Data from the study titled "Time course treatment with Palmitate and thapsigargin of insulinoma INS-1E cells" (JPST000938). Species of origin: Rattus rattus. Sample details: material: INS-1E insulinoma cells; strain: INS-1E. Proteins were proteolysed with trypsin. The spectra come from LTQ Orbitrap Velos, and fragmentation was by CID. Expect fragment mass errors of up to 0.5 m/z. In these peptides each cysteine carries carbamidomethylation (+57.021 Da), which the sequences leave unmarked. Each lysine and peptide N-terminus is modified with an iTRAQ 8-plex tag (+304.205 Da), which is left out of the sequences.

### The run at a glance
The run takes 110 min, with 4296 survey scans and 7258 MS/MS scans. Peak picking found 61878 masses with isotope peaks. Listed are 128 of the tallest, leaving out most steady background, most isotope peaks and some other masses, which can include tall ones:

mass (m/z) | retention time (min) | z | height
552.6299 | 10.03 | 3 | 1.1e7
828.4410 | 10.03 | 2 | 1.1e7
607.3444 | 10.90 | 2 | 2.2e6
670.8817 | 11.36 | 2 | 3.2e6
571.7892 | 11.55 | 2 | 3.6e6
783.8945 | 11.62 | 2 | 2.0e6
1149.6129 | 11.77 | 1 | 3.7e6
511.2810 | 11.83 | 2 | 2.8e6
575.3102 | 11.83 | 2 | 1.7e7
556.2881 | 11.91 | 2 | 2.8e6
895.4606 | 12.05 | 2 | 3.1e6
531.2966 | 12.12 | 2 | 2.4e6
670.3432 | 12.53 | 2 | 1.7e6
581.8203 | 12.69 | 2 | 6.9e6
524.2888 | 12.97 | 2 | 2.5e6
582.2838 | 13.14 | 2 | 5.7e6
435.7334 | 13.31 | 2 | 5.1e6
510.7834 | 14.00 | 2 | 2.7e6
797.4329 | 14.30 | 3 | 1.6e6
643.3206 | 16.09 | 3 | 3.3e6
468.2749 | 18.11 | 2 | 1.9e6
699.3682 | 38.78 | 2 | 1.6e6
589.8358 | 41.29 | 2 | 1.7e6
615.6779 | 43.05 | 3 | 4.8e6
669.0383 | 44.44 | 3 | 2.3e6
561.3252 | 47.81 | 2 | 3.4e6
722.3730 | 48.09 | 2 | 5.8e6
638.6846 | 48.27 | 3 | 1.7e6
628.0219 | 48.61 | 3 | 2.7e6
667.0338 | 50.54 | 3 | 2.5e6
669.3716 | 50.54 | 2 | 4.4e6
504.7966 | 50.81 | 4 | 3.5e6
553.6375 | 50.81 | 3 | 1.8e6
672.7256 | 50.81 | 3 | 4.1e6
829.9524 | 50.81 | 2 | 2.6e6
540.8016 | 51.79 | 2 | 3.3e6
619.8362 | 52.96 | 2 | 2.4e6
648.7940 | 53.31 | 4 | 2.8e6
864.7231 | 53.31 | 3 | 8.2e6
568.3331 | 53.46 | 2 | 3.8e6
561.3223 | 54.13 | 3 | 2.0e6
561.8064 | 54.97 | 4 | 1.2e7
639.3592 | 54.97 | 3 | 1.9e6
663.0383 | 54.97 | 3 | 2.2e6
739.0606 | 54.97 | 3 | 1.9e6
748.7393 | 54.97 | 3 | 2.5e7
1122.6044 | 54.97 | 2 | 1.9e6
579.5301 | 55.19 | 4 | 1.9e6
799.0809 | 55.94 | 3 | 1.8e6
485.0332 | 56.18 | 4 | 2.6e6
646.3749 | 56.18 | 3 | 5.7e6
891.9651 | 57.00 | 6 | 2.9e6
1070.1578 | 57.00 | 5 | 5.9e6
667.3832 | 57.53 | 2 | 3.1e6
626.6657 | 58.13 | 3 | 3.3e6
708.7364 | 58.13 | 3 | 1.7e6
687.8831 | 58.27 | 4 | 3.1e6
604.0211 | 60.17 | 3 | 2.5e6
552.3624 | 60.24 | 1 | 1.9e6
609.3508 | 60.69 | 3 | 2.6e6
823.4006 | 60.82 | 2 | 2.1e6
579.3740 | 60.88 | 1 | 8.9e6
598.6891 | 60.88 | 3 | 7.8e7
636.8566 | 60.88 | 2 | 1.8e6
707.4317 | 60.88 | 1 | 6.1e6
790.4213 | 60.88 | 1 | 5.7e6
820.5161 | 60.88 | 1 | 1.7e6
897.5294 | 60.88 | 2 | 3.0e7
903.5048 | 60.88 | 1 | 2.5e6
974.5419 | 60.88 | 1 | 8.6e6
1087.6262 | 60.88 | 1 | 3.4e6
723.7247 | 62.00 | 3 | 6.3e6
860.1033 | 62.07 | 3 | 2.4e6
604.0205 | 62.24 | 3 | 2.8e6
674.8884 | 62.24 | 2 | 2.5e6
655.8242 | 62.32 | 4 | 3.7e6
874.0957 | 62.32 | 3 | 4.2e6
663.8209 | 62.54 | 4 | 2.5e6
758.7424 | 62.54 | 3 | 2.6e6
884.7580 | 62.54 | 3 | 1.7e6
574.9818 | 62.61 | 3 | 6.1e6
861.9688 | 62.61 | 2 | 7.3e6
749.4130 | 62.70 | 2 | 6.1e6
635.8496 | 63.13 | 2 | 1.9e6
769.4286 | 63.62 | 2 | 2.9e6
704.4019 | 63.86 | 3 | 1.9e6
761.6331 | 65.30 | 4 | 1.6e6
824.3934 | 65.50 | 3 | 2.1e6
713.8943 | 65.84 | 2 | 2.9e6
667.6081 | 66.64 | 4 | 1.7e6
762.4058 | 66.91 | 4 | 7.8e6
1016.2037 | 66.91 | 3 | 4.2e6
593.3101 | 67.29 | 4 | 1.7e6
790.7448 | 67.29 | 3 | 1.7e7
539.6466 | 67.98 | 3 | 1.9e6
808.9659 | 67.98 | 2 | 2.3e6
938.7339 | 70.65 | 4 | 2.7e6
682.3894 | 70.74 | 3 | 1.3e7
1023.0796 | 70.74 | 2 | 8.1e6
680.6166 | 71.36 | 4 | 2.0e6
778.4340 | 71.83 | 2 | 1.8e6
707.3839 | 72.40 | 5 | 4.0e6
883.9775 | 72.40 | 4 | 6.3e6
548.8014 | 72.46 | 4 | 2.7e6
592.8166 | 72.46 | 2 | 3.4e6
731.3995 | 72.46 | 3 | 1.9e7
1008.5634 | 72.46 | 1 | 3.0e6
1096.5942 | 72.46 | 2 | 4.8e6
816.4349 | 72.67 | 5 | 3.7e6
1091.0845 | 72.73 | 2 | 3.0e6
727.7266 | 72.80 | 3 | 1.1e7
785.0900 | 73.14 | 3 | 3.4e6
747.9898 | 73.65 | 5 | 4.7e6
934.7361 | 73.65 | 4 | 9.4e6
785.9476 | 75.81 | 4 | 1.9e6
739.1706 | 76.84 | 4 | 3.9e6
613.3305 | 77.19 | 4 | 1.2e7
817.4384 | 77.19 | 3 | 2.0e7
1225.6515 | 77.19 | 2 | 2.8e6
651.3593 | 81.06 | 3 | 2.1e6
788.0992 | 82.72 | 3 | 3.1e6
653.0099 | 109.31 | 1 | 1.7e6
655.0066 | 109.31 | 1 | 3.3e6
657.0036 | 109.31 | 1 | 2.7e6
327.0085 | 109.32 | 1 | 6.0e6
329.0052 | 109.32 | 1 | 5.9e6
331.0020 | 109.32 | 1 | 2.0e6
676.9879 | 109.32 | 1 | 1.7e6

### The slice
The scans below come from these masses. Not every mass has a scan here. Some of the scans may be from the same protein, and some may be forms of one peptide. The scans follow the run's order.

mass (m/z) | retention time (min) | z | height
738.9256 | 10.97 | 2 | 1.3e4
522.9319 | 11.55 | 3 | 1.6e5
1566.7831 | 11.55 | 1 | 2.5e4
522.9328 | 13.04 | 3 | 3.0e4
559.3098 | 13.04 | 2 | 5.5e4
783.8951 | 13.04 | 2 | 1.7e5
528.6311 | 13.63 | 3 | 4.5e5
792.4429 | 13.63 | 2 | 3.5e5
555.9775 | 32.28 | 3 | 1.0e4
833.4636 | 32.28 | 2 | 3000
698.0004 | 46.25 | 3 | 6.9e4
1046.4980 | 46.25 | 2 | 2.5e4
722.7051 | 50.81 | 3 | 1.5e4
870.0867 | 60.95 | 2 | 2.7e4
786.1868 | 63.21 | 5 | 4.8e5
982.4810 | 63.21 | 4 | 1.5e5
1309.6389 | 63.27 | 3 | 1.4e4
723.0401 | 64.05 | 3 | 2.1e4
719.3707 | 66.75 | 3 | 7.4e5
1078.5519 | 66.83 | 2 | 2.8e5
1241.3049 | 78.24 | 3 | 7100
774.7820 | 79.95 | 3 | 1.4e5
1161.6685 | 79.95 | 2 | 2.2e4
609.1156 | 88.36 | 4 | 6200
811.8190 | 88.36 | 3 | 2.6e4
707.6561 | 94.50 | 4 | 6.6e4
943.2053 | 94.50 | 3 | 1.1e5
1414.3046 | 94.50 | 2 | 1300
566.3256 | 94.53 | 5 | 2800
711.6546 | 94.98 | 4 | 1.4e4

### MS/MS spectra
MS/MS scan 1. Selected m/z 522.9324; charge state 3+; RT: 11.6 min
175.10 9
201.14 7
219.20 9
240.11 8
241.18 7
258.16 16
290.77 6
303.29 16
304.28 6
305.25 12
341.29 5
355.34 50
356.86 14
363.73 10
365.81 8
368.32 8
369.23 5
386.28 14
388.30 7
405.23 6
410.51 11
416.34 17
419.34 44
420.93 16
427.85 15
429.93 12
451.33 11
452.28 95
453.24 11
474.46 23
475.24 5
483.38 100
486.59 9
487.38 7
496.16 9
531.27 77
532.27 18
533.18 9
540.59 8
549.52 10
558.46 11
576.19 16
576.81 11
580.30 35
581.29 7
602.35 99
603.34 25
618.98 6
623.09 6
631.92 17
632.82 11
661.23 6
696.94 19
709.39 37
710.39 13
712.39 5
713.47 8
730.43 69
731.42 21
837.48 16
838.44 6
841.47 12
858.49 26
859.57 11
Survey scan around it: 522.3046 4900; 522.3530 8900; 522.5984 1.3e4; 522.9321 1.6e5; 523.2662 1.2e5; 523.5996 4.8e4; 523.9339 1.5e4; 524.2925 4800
Top candidate: M(ox)QEQQADLQR, 0.99
Protein: Dynactin subunit 1 (Dctn1, P28023, Rattus norvegicus)
Peak assignments: 175.10 y1 | 303.29 y2 | 355.34 b3^2+ | 356.86 y6-H2O^2+ | 365.81 y6^2+ | 416.34 y3 | 419.34 b4^2+ | 420.93 y7-H2O^2+ | 429.93 y7^2+ | 452.28 b1 | 453.24 b1 13C | 474.46 b5-H2O^2+ | 483.38 b5^2+ | 531.27 y4 | 532.27 y4 13C | 558.46 y9^2+ | 580.30 b2 | 581.29 b2 13C | 602.35 y5 | 603.34 y5 13C | 696.94 b9^2+ | 709.39 b3 | 710.39 b3 13C | 712.39 y6-H2O | 713.47 y6-NH3 | 730.43 y6 | 731.42 y6 13C | 837.48 b4 | 838.44 b4 13C | 841.47 y7-NH3 | 858.49 y7 | 859.57 y7 13C

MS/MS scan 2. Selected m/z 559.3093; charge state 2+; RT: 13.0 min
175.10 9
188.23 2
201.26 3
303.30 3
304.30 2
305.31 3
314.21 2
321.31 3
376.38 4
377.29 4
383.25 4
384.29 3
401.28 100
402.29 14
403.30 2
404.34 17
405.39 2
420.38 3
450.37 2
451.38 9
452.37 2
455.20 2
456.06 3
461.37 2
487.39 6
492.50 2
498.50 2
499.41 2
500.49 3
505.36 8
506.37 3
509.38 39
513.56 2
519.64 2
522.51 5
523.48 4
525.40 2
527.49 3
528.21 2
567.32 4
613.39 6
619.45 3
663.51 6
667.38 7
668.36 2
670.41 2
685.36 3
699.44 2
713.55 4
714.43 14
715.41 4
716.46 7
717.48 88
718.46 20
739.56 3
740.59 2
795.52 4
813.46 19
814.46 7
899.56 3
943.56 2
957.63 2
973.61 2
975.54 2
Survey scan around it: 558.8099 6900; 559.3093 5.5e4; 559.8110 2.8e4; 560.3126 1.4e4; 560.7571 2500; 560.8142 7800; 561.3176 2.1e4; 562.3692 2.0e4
Top candidate: VTPDPER, 0.80; or none of these, 0.20
Protein: Signal recognition particle subunit SRP72 (rCG_57035, A6JCW4, Rattus norvegicus), if the peptide is right
Peak assignments: 175.10 y1 | 376.38 a1 | 383.25 y3-H2O | 401.28 y3 | 402.29 y3 13C | 404.34 b1 | 405.39 b1 13C | 487.39 b2-H2O | 505.36 b2 | 506.37 b2 13C | 613.39 y5 | 699.44 b4-H2O | 714.43 y6 | 715.41 y6 13C | 717.48 b4 | 718.46 b4 13C | 943.56 b6

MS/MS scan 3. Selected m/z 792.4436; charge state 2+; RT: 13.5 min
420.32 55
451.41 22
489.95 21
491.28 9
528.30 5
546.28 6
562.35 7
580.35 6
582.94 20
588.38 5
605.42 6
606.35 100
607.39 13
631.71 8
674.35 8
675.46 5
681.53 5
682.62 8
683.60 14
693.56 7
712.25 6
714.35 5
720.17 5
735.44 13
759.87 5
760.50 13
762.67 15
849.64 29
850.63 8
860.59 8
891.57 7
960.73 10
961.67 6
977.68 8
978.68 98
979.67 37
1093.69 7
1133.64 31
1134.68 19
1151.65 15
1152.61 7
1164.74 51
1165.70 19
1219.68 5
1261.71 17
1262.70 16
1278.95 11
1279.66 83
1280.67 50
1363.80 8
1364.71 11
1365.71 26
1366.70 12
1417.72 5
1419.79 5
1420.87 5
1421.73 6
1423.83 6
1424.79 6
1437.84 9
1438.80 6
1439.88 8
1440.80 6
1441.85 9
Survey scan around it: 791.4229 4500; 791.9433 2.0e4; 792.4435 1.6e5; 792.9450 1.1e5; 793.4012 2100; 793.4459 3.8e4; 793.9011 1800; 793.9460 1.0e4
Top candidate: DADERIEK, 0.99
Protein: Dynactin subunit 1 (Dctn1, P28023, Rattus norvegicus)
Peak assignments: 420.32 b1 | 451.41 y1 | 489.95 y5^2+ | 491.28 b2 | 562.35 y2-H2O | 580.35 y2 | 582.94 y7^2+ | 588.38 b3-H2O | 606.35 b3 | 607.39 b3 13C | 693.56 y3 | 735.44 b4 | 849.64 y4 | 850.63 y4 13C | 891.57 b5 | 960.73 y5-H2O | 978.68 y5 | 979.67 y5 13C | 1093.69 y6 | 1133.64 b7 | 1134.68 b7 13C | 1164.74 y7 | 1165.70 y7 13C

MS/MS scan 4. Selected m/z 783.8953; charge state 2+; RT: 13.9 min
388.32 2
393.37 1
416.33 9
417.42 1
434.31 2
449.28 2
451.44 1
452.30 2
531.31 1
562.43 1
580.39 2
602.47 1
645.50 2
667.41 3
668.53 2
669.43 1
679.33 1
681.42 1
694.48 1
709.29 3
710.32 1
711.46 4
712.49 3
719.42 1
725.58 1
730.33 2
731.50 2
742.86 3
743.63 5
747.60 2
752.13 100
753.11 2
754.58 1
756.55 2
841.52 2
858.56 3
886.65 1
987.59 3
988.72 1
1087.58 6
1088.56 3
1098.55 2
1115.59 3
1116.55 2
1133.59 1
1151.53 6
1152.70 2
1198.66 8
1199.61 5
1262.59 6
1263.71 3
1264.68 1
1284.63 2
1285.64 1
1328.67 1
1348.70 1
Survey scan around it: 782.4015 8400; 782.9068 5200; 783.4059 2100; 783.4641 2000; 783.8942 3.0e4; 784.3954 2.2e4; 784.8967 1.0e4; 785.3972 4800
Same neutral mass as scan 1, at another charge, but 2 min later. The peaks in common include that scan's b1, b3, y3, y6 and y7.
Top candidate: M(ox)QEQQADLQR, 0.99
Protein: Dynactin subunit 1 (Dctn1, P28023, Rattus norvegicus)
Peak assignments: 416.33 y3 | 417.42 y3 13C | 452.30 b1 | 709.29 b3 | 710.32 b3 13C | 730.33 y6 | 841.52 y7-NH3 | 858.56 y7 | 987.59 y8 | 988.72 y8 13C | 1115.59 y9 | 1116.55 y9 13C | 1151.53 b7 | 1152.70 b7 13C

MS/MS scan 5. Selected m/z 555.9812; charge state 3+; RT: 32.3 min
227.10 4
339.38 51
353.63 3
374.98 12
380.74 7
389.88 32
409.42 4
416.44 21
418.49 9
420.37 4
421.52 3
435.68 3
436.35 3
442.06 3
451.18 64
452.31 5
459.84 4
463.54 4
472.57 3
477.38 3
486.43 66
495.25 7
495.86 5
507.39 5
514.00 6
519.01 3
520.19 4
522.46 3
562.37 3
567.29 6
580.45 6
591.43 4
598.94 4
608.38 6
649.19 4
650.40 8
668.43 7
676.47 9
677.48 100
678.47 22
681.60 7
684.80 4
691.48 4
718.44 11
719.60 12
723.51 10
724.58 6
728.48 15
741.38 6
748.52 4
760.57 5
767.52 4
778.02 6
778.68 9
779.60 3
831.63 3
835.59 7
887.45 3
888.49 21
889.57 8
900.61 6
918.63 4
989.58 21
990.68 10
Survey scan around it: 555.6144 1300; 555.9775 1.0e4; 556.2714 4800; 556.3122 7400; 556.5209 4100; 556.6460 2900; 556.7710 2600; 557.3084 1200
Top candidate: SDPNLSAPEK, 0.99
Protein: Dedicator of cytokinesis protein 4 (Dock4, A0A8I5ZNR8, Rattus norvegicus)
Peak assignments: 339.38 y3^2+ | 374.98 y4^2+ | 416.44 b5^2+ | 418.49 y5^2+ | 451.18 y1 or b6-H2O^2+ | 459.84 b6^2+ | 486.43 b7-H2O^2+ | 507.39 b2 | 562.37 y2-H2O | 608.38 b9^2+ | 677.48 y3 | 678.47 y3 13C | 718.44 b4 | 748.52 y4 | 831.63 b5 | 835.59 y5 | 918.63 b6 | 989.58 b7 | 990.68 b7 13C

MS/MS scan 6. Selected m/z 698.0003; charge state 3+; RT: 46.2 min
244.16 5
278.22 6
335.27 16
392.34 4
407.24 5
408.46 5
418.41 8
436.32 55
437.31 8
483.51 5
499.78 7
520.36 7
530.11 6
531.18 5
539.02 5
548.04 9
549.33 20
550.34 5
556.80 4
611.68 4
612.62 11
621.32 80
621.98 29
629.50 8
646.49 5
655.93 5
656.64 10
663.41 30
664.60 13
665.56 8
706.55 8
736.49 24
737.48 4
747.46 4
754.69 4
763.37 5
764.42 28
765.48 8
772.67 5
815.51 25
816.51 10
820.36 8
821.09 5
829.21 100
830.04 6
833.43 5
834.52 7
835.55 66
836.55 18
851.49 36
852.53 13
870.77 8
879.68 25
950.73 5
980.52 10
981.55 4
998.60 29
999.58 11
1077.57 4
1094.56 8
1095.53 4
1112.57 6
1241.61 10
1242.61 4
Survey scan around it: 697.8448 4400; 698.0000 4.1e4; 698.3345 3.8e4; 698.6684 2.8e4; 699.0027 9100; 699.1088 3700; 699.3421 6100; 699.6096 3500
Top candidate: SQTDVYNESTNLTCR, 0.99
Protein: Spastin (Spast, A0A0G2K590, Rattus norvegicus)
Peak assignments: 335.27 y2 | 392.34 b1 | 436.32 y3 | 437.31 y3 13C | 520.36 b2 | 548.04 y9^2+ or b7-H2O^2+ | 549.33 y4 | 550.34 y4 13C | 556.80 b7^2+ | 612.62 b8-H2O^2+ | 621.32 b8^2+ or b3 | 629.50 y10^2+ | 655.93 b9-H2O^2+ | 663.41 y5 | 664.60 y5 13C | 706.55 b10-H2O^2+ | 736.49 b4 | 737.48 b4 13C | 747.46 y6-NH3 | 764.42 y6 | 765.48 y6 13C | 772.67 b11^2+ | 829.21 b12^2+ | 833.43 y7-H2O | 835.55 b5 | 836.55 b5 13C | 851.49 y7 | 852.53 y7 13C | 870.77 b13-H2O^2+ | 879.68 b13^2+ | 980.52 y8 | 998.60 b6 | 999.58 b6 13C | 1077.57 y9-NH3 | 1094.56 y9 | 1095.53 y9 13C | 1112.57 b7 | 1241.61 b8 | 1242.61 b8 13C

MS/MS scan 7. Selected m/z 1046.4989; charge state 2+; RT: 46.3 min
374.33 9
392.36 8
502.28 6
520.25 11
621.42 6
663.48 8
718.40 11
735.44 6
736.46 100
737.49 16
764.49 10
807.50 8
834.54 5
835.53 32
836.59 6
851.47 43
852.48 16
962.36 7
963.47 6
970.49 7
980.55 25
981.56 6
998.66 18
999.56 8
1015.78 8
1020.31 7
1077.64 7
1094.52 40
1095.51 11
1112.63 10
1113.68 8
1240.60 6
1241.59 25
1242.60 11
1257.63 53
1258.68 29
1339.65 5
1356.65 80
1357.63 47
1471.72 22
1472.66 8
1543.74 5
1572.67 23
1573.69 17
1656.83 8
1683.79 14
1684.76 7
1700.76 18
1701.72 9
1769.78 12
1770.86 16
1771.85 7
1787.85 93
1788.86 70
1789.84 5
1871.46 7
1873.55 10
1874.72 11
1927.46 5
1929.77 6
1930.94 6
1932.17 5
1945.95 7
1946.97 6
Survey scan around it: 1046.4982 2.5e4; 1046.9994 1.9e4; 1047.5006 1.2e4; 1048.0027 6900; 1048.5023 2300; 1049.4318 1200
Same neutral mass as scan 6, in a different charge state and at about the same time. The peaks in common include scan 6's b5, b6, b7, b8, y5, y6, y7 and y9.
Top candidate: SQTDVYNESTNLTCR, 0.99
Protein: Spastin (Spast, A0A0G2K590, Rattus norvegicus)
Peak assignments: 392.36 b1 | 502.28 b2-H2O | 520.25 b2 | 621.42 b3 | 663.48 y5 | 718.40 b4-H2O | 736.46 b4 | 737.49 b4 13C | 764.49 y6 | 807.50 a5 | 834.54 y7-NH3 | 835.53 b5 | 836.59 b5 13C | 851.47 y7 | 852.48 y7 13C | 962.36 y8-H2O | 970.49 a6 | 980.55 y8 or b6-H2O | 998.66 b6 | 999.56 b6 13C | 1077.64 y9-NH3 | 1094.52 y9 | 1095.51 y9 13C | 1112.63 b7 | 1113.68 b7 13C | 1240.60 y10-NH3 | 1241.59 b8 | 1242.60 b8 13C | 1257.63 y10 | 1258.68 y10 13C | 1339.65 y11-NH3 | 1356.65 y11 | 1357.63 y11 13C | 1471.72 y12 | 1472.66 y12 13C | 1543.74 b11 | 1572.67 y13 | 1573.69 y13 13C | 1656.83 b12 | 1683.79 y14-NH3 | 1684.76 y14-NH3 13C | 1700.76 y14 | 1701.72 y14 13C

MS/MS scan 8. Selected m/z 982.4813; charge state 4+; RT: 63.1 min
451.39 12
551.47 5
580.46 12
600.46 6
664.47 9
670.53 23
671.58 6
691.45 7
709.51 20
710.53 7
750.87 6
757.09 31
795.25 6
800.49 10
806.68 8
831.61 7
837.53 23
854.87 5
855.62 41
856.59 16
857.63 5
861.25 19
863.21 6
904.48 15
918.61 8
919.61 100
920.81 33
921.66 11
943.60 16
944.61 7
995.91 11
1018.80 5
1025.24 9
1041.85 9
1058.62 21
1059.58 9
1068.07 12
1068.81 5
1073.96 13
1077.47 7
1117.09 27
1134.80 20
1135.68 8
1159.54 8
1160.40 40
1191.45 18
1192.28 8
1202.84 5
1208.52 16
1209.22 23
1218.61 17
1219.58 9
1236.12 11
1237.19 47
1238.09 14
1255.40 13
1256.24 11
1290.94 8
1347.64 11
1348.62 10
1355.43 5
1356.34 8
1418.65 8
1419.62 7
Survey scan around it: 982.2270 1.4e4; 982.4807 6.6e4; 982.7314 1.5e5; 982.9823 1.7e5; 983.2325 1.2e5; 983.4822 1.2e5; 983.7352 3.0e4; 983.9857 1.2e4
Top candidate: HIDIHPENTHILDGNAADLQAECDSFEEK, 0.99
Protein: Glucosamine-6-phosphate isomerase (Gnpda1, A0A8I6AB87, Rattus norvegicus)
Peak assignments: 451.39 y1 | 580.46 y2 | 670.53 b3 | 671.58 b3 13C | 691.45 y3-H2O | 709.51 y3 | 710.53 y3 13C | 757.09 b18^3+ | 806.68 b11^2+ | 837.53 b20^3+ | 856.59 y4 | 857.63 y4 13C | 863.21 b12^2+ | 943.60 y5 | 944.61 y5 13C | 995.91 b24^3+ | 1041.85 b16^2+ | 1058.62 y6 | 1059.58 y6 13C | 1134.80 b18^2+ | 1191.45 b19^2+ | 1218.61 y7 | 1219.58 y7 13C | 1255.40 b20^2+ | 1290.94 b21^2+ | 1347.64 y8 | 1348.62 y8 13C | 1355.43 b22^2+ | 1418.65 y9 | 1419.62 y9 13C

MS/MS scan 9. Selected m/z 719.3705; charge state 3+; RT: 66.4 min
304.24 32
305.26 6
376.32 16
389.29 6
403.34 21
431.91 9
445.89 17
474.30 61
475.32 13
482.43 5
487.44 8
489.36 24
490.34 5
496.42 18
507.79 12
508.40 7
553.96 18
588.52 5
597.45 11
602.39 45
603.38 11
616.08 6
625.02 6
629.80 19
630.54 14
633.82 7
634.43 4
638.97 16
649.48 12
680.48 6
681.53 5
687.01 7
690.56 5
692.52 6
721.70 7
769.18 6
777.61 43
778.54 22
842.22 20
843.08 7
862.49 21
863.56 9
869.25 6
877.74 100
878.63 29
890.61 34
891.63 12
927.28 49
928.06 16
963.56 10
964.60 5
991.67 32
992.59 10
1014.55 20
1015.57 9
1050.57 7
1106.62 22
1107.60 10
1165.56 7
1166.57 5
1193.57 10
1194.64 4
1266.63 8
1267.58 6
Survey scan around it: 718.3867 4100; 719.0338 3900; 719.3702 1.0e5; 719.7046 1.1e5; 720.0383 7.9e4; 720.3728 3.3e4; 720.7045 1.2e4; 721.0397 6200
Top candidate: ALCQITDSTM(ox)LQAVER, 0.99
Protein: Coatomer subunit gamma-1 (Copg1, Q4AEF8, Rattus norvegicus)
Peak assignments: 304.24 y2 | 376.32 b1 | 403.34 y3 | 431.91 y7^2+ | 445.89 b5^2+ | 474.30 y4 | 475.32 y4 13C | 482.43 y8^2+ | 489.36 b2 | 490.34 b2 13C | 496.42 b6^2+ | 553.96 b7^2+ | 588.52 b8-H2O^2+ | 597.45 b8^2+ | 602.39 y5 | 603.38 y5 13C | 625.02 y11-H2O^2+ | 633.82 y11^2+ | 638.97 b9-H2O^2+ | 649.48 b3 | 690.56 y12^2+ | 777.61 b4 or b11^2+ | 842.22 b12^2+ | 862.49 y7 | 863.56 y7 13C | 877.74 b13^2+ | 890.61 b5 | 891.63 b5 13C | 927.28 b14^2+ | 963.56 y8 | 964.60 y8 13C | 991.67 b15^2+ or b6 | 1050.57 y9 | 1106.62 b7 | 1107.60 b7 13C | 1165.56 y10 | 1166.57 y10 13C | 1193.57 b8 | 1194.64 b8 13C | 1266.63 y11 | 1267.58 y11 13C

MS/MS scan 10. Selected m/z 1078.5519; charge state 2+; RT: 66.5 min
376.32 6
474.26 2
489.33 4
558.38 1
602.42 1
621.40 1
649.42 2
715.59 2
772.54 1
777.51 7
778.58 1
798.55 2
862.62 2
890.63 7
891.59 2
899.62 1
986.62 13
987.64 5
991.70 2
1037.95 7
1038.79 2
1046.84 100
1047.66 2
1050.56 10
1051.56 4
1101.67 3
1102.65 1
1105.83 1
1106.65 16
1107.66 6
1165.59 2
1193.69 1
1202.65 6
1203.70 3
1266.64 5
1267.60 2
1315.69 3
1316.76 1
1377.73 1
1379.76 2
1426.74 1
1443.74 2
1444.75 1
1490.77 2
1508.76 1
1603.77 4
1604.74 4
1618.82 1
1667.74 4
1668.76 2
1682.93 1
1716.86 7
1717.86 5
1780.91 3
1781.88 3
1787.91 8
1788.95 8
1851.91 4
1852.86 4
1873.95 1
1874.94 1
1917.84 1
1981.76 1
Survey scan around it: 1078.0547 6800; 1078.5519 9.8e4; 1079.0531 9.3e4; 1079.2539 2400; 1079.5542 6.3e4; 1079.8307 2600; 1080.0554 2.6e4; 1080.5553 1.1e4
Same neutral mass as scan 9, in a different charge state and at about the same time. Recurring here: that scan's b2, b3, b5, b7, b8, y4, y9 and y11.
Top candidate: ALCQITDSTM(ox)LQAVER, 0.99
Protein: Coatomer subunit gamma-1 (Copg1, Q4AEF8, Rattus norvegicus)
Peak assignments: 376.32 b1 | 474.26 y4 | 489.33 b2 | 621.40 a3 | 649.42 b3 | 715.59 y6 | 777.51 b4 | 778.58 b4 13C | 890.63 b5 | 891.59 b5 13C | 1050.56 y9 | 1051.56 y9 13C | 1106.65 b7 | 1107.66 b7 13C | 1193.69 b8 | 1266.64 y11 | 1267.60 y11 13C | 1667.74 y14 | 1668.76 y14 13C | 1780.91 y15 | 1781.88 y15 13C

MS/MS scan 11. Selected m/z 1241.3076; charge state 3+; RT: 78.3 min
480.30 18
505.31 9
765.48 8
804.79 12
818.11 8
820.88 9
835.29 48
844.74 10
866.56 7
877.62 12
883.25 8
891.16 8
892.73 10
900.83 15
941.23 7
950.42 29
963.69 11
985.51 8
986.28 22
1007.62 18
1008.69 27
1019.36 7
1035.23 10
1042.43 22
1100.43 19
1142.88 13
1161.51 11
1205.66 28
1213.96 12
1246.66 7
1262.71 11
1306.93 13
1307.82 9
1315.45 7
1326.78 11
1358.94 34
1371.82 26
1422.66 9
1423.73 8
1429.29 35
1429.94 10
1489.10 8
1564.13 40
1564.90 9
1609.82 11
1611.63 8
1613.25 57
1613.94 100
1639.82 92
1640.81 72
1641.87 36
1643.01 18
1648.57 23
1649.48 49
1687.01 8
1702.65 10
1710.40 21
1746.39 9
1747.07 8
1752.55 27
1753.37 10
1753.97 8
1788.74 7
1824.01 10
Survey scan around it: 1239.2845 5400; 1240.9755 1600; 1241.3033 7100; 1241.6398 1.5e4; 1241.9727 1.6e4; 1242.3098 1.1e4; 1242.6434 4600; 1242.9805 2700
Top candidate: SLPYNQPGTCYTLVALPKEDPTAVACTF, 0.99
Protein: Coatomer subunit gamma-1 (Copg1, Q4AEF8, Rattus norvegicus)
Peak assignments: 505.31 b2 | 765.48 b4 | 866.56 y8 | 941.23 b14-H2O^2+ | 950.42 b14^2+ | 985.51 b15^2+ | 1007.62 b6 | 1042.43 b16^2+ | 1161.51 b8 | 1262.71 b9 | 1306.93 b18^2+ | 1422.66 b10 | 1423.73 b10 13C | 1613.25 b24^2+ | 1639.82 y12 | 1640.81 y12 13C | 1648.57 b25^2+ | 1687.01 b12 | 1824.01 y14

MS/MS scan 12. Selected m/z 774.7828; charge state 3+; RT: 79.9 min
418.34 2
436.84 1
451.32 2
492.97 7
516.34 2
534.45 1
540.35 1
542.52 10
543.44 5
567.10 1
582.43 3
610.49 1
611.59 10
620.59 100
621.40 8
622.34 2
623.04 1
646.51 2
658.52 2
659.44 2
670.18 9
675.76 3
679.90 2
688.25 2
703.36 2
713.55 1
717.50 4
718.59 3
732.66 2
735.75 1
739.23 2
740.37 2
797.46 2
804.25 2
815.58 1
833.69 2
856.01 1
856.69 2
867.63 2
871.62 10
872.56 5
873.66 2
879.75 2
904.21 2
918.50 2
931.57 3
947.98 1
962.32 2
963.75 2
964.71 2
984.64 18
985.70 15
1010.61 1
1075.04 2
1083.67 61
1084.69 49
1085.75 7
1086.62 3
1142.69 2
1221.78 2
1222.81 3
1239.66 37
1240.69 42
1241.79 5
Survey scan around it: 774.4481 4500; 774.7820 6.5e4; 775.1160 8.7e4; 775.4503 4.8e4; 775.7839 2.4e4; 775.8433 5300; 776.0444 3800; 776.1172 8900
Top candidate: LLDAPGIVPGPNSEVGTILR, 0.90
Protein: G protein nucleolar 3 like (Gnl3l, D3ZMZ9, Rattus norvegicus)
Peak assignments: 542.52 b8^2+ or y5-NH3 | 611.59 y12-H2O^2+ | 620.59 y12^2+ | 646.51 b3 | 658.52 y6 | 670.18 y13^2+ | 717.50 b4 | 871.62 b6 | 872.56 b6 13C | 984.64 b7 | 1083.67 b8 | 1084.69 b8 13C | 1142.69 y11 | 1221.78 y12-H2O | 1239.66 y12

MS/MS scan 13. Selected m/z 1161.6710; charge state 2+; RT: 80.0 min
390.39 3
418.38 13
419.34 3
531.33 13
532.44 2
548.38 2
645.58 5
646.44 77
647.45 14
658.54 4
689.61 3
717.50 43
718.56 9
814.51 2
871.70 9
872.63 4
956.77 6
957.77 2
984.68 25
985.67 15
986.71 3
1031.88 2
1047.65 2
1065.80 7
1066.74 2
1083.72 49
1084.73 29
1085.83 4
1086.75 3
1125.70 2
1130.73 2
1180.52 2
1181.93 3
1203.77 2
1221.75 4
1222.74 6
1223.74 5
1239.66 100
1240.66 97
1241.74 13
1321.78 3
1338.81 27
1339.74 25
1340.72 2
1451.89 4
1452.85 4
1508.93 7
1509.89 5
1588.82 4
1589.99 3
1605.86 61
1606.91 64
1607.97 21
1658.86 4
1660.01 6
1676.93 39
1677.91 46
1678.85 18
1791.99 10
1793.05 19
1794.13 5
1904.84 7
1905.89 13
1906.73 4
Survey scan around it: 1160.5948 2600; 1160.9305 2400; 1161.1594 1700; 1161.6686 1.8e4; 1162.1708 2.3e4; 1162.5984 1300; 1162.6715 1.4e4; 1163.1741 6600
The same neutral mass as scan 12, in a different charge state and at about the same time. Shared peaks include scan 12's b3, b4, b6, b7, b8, y6 and y12.
Top candidate: LLDAPGIVPGPNSEVGTILR, 0.99
Protein: G protein nucleolar 3 like (Gnl3l, D3ZMZ9, Rattus norvegicus)
Peak assignments: 390.39 a1 | 418.38 b1 | 419.34 b1 13C | 531.33 b2 | 532.44 b2 13C | 646.44 b3 | 647.45 b3 13C | 658.54 y6 | 689.61 a4 | 717.50 b4 | 718.56 b4 13C | 814.51 b5 | 871.70 b6 | 872.63 b6 13C | 956.77 a7 | 984.68 b7 | 985.67 b7 13C | 1065.80 b8-H2O | 1066.74 b8-H2O 13C | 1083.72 b8 | 1084.73 b8 13C | 1125.70 y11-NH3 | 1221.75 y12-H2O | 1222.74 y12-NH3 | 1223.74 y12-NH3 13C | 1239.66 y12 | 1240.66 y12 13C | 1321.78 y13-NH3 | 1338.81 y13 | 1339.74 y13 13C | 1451.89 y14 | 1508.93 y15 | 1509.89 y15 13C | 1588.82 y16-NH3 | 1589.99 y16-NH3 13C | 1605.86 y16 | 1606.91 y16 13C | 1658.86 y17-H2O | 1660.01 y17-NH3 | 1676.93 y17 | 1677.91 y17 13C | 1791.99 y18 | 1793.05 a16

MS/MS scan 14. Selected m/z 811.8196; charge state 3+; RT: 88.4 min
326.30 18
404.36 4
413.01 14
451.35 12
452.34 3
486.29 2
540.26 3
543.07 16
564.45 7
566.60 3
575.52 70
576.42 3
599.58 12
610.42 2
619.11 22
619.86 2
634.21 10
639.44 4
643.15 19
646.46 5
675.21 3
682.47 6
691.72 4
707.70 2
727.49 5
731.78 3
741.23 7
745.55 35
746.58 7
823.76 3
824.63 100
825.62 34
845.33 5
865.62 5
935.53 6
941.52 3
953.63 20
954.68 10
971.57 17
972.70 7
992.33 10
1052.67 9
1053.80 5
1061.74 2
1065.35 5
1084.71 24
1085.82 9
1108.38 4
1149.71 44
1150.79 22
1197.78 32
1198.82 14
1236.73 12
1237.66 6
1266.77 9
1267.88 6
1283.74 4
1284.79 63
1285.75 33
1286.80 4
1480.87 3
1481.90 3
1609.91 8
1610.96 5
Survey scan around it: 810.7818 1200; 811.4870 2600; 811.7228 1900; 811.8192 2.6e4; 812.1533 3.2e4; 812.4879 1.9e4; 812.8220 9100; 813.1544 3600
Top candidate: VLEVPELLSPVEPYLK, 0.99
Protein: DNA mismatch repair protein (Msh3, A0ABK0LER1, Rattus norvegicus)
Peak assignments: 404.36 b1 | 413.01 y4^2+ | 451.35 y1 | 452.34 y1 13C | 543.07 b7^2+ | 564.45 y2 | 575.52 y7^2+ | 599.58 b8^2+ | 619.11 y8^2+ | 634.21 b9-H2O^2+ | 643.15 b9^2+ | 646.46 b3 | 682.47 b10-H2O^2+ | 741.23 b11^2+ | 745.55 b4 | 746.58 b4 13C | 824.63 y4 | 825.62 y4 13C | 953.63 y5 | 954.68 y5 13C | 971.57 b6 | 972.70 b6 13C | 992.33 b15^2+ | 1052.67 y6 | 1053.80 y6 13C | 1084.71 b7 | 1085.82 b7 13C | 1149.71 y7 | 1150.79 y7 13C | 1197.78 b8 | 1198.82 b8 13C | 1236.73 y8 | 1237.66 y8 13C | 1266.77 b9-H2O | 1267.88 b9-H2O 13C | 1284.79 b9 | 1285.75 b9 13C | 1480.87 b11 | 1481.90 b11 13C | 1609.91 b12 | 1610.96 b12 13C

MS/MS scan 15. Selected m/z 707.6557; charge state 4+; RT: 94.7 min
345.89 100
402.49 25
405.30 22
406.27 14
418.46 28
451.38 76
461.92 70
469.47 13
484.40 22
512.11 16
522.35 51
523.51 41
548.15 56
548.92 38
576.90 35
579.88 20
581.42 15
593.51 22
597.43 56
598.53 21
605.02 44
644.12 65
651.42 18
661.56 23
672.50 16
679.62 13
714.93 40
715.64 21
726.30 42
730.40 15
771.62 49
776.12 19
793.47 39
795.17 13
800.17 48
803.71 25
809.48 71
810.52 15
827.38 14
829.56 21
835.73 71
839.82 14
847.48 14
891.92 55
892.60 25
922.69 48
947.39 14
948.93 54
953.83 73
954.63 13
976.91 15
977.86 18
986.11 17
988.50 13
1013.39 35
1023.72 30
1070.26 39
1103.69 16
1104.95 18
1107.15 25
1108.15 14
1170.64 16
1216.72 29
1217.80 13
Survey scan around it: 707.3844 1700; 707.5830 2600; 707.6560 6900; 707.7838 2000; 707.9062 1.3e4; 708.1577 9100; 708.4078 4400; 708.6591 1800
Top candidate: LYNNITFEELGALLEIPAAK, 0.99
Protein: COP9 signalosome complex subunit 4 (Cops4, Q68FS2, Rattus norvegicus)
Peak assignments: 345.89 y4^2+ | 402.49 y5^2+ | 418.46 b1 | 451.38 y1 | 522.35 y2 | 579.88 y8^2+ | 581.42 b2 | 593.51 y3 | 644.12 y10^2+ | 672.50 y4-H2O | 771.62 b10^2+ | 800.17 b11^2+ | 803.71 y5 | 809.48 b4 | 810.52 b4 13C | 829.56 y13^2+ | 835.73 b12^2+ | 891.92 b13^2+ | 922.69 b5 | 948.93 b14^2+ | 953.83 y15^2+ | 1013.39 b15^2+ | 1023.72 b6 | 1170.64 b7

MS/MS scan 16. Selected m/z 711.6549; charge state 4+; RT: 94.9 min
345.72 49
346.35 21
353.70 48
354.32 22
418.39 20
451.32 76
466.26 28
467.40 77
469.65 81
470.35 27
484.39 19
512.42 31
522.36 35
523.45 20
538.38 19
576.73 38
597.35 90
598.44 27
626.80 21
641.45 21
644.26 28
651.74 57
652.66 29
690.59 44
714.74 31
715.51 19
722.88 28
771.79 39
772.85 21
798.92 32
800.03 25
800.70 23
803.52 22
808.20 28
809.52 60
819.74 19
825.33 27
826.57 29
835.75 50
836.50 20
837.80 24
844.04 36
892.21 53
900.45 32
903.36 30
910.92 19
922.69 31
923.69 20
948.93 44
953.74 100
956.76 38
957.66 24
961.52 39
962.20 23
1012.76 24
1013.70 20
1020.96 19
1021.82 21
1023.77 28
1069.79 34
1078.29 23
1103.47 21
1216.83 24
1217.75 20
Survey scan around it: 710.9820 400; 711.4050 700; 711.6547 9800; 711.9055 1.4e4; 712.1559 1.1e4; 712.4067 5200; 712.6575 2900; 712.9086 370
Top candidate: no confident match

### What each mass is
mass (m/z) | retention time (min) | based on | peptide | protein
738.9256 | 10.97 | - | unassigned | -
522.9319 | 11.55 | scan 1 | M(ox)QEQQADLQR | Dctn1
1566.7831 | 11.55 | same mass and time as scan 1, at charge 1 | M(ox)QEQQADLQR | Dctn1
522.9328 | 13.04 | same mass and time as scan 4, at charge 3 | M(ox)QEQQADLQR | Dctn1
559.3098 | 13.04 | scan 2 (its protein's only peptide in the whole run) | VTPDPER (uncertain) | Signal recognition particle subunit SRP72 (A6JCW4), if the peptide is right (rests on one peptide)
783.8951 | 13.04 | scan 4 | M(ox)QEQQADLQR | Dctn1
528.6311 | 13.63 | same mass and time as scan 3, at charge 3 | DADERIEK | Dctn1
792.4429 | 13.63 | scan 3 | DADERIEK | Dctn1
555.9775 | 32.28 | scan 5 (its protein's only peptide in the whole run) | SDPNLSAPEK | Dock4 (rests on one peptide)
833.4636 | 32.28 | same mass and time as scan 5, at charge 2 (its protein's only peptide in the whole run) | SDPNLSAPEK | Dock4 (rests on one peptide)
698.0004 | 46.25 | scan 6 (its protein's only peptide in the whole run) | SQTDVYNESTNLTCR | Spast (rests on one peptide)
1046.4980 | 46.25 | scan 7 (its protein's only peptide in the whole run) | SQTDVYNESTNLTCR | Spast (rests on one peptide)
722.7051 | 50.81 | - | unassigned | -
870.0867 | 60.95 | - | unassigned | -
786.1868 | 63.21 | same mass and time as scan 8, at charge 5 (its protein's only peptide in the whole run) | HIDIHPENTHILDGNAADLQAECDSFEEK | Gnpda1 (rests on one peptide)
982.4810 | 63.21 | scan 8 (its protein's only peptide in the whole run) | HIDIHPENTHILDGNAADLQAECDSFEEK | Gnpda1 (rests on one peptide)
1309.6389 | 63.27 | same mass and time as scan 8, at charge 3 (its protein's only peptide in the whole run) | HIDIHPENTHILDGNAADLQAECDSFEEK | Gnpda1 (rests on one peptide)
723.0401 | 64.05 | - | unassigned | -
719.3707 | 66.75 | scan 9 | ALCQITDSTM(ox)LQAVER | Copg1
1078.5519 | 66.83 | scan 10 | ALCQITDSTM(ox)LQAVER | Copg1
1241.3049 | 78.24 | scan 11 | SLPYNQPGTCYTLVALPKEDPTAVACTF | Copg1
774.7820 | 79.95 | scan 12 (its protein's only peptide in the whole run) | LLDAPGIVPGPNSEVGTILR | Gnl3l (rests on one peptide)
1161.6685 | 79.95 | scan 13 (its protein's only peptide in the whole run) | LLDAPGIVPGPNSEVGTILR | Gnl3l (rests on one peptide)
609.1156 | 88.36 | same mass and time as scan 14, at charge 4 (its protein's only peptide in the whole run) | VLEVPELLSPVEPYLK | Msh3 (rests on one peptide)
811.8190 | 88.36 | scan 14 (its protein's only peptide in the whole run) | VLEVPELLSPVEPYLK | Msh3 (rests on one peptide)
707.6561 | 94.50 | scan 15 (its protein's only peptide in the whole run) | LYNNITFEELGALLEIPAAK | Cops4 (rests on one peptide)
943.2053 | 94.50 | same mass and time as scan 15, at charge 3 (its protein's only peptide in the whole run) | LYNNITFEELGALLEIPAAK | Cops4 (rests on one peptide)
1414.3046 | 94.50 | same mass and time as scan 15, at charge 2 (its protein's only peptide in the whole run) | LYNNITFEELGALLEIPAAK | Cops4 (rests on one peptide)
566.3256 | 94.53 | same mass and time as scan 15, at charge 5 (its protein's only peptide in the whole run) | LYNNITFEELGALLEIPAAK | Cops4 (rests on one peptide)
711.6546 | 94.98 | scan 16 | unassigned | -

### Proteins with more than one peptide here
- Scans 1, 3 and 4: 2 peptides of Dynactin subunit 1 (Dctn1, P28023, Rattus norvegicus). These scans cover residues 265-274 and 985-992 of its 1280 residues.
- Scans 9, 10 and 11: 2 peptides of Coatomer subunit gamma-1 (Copg1, Q4AEF8, Rattus norvegicus). These scans cover residues 127-142 and 697-724 of its 874 residues.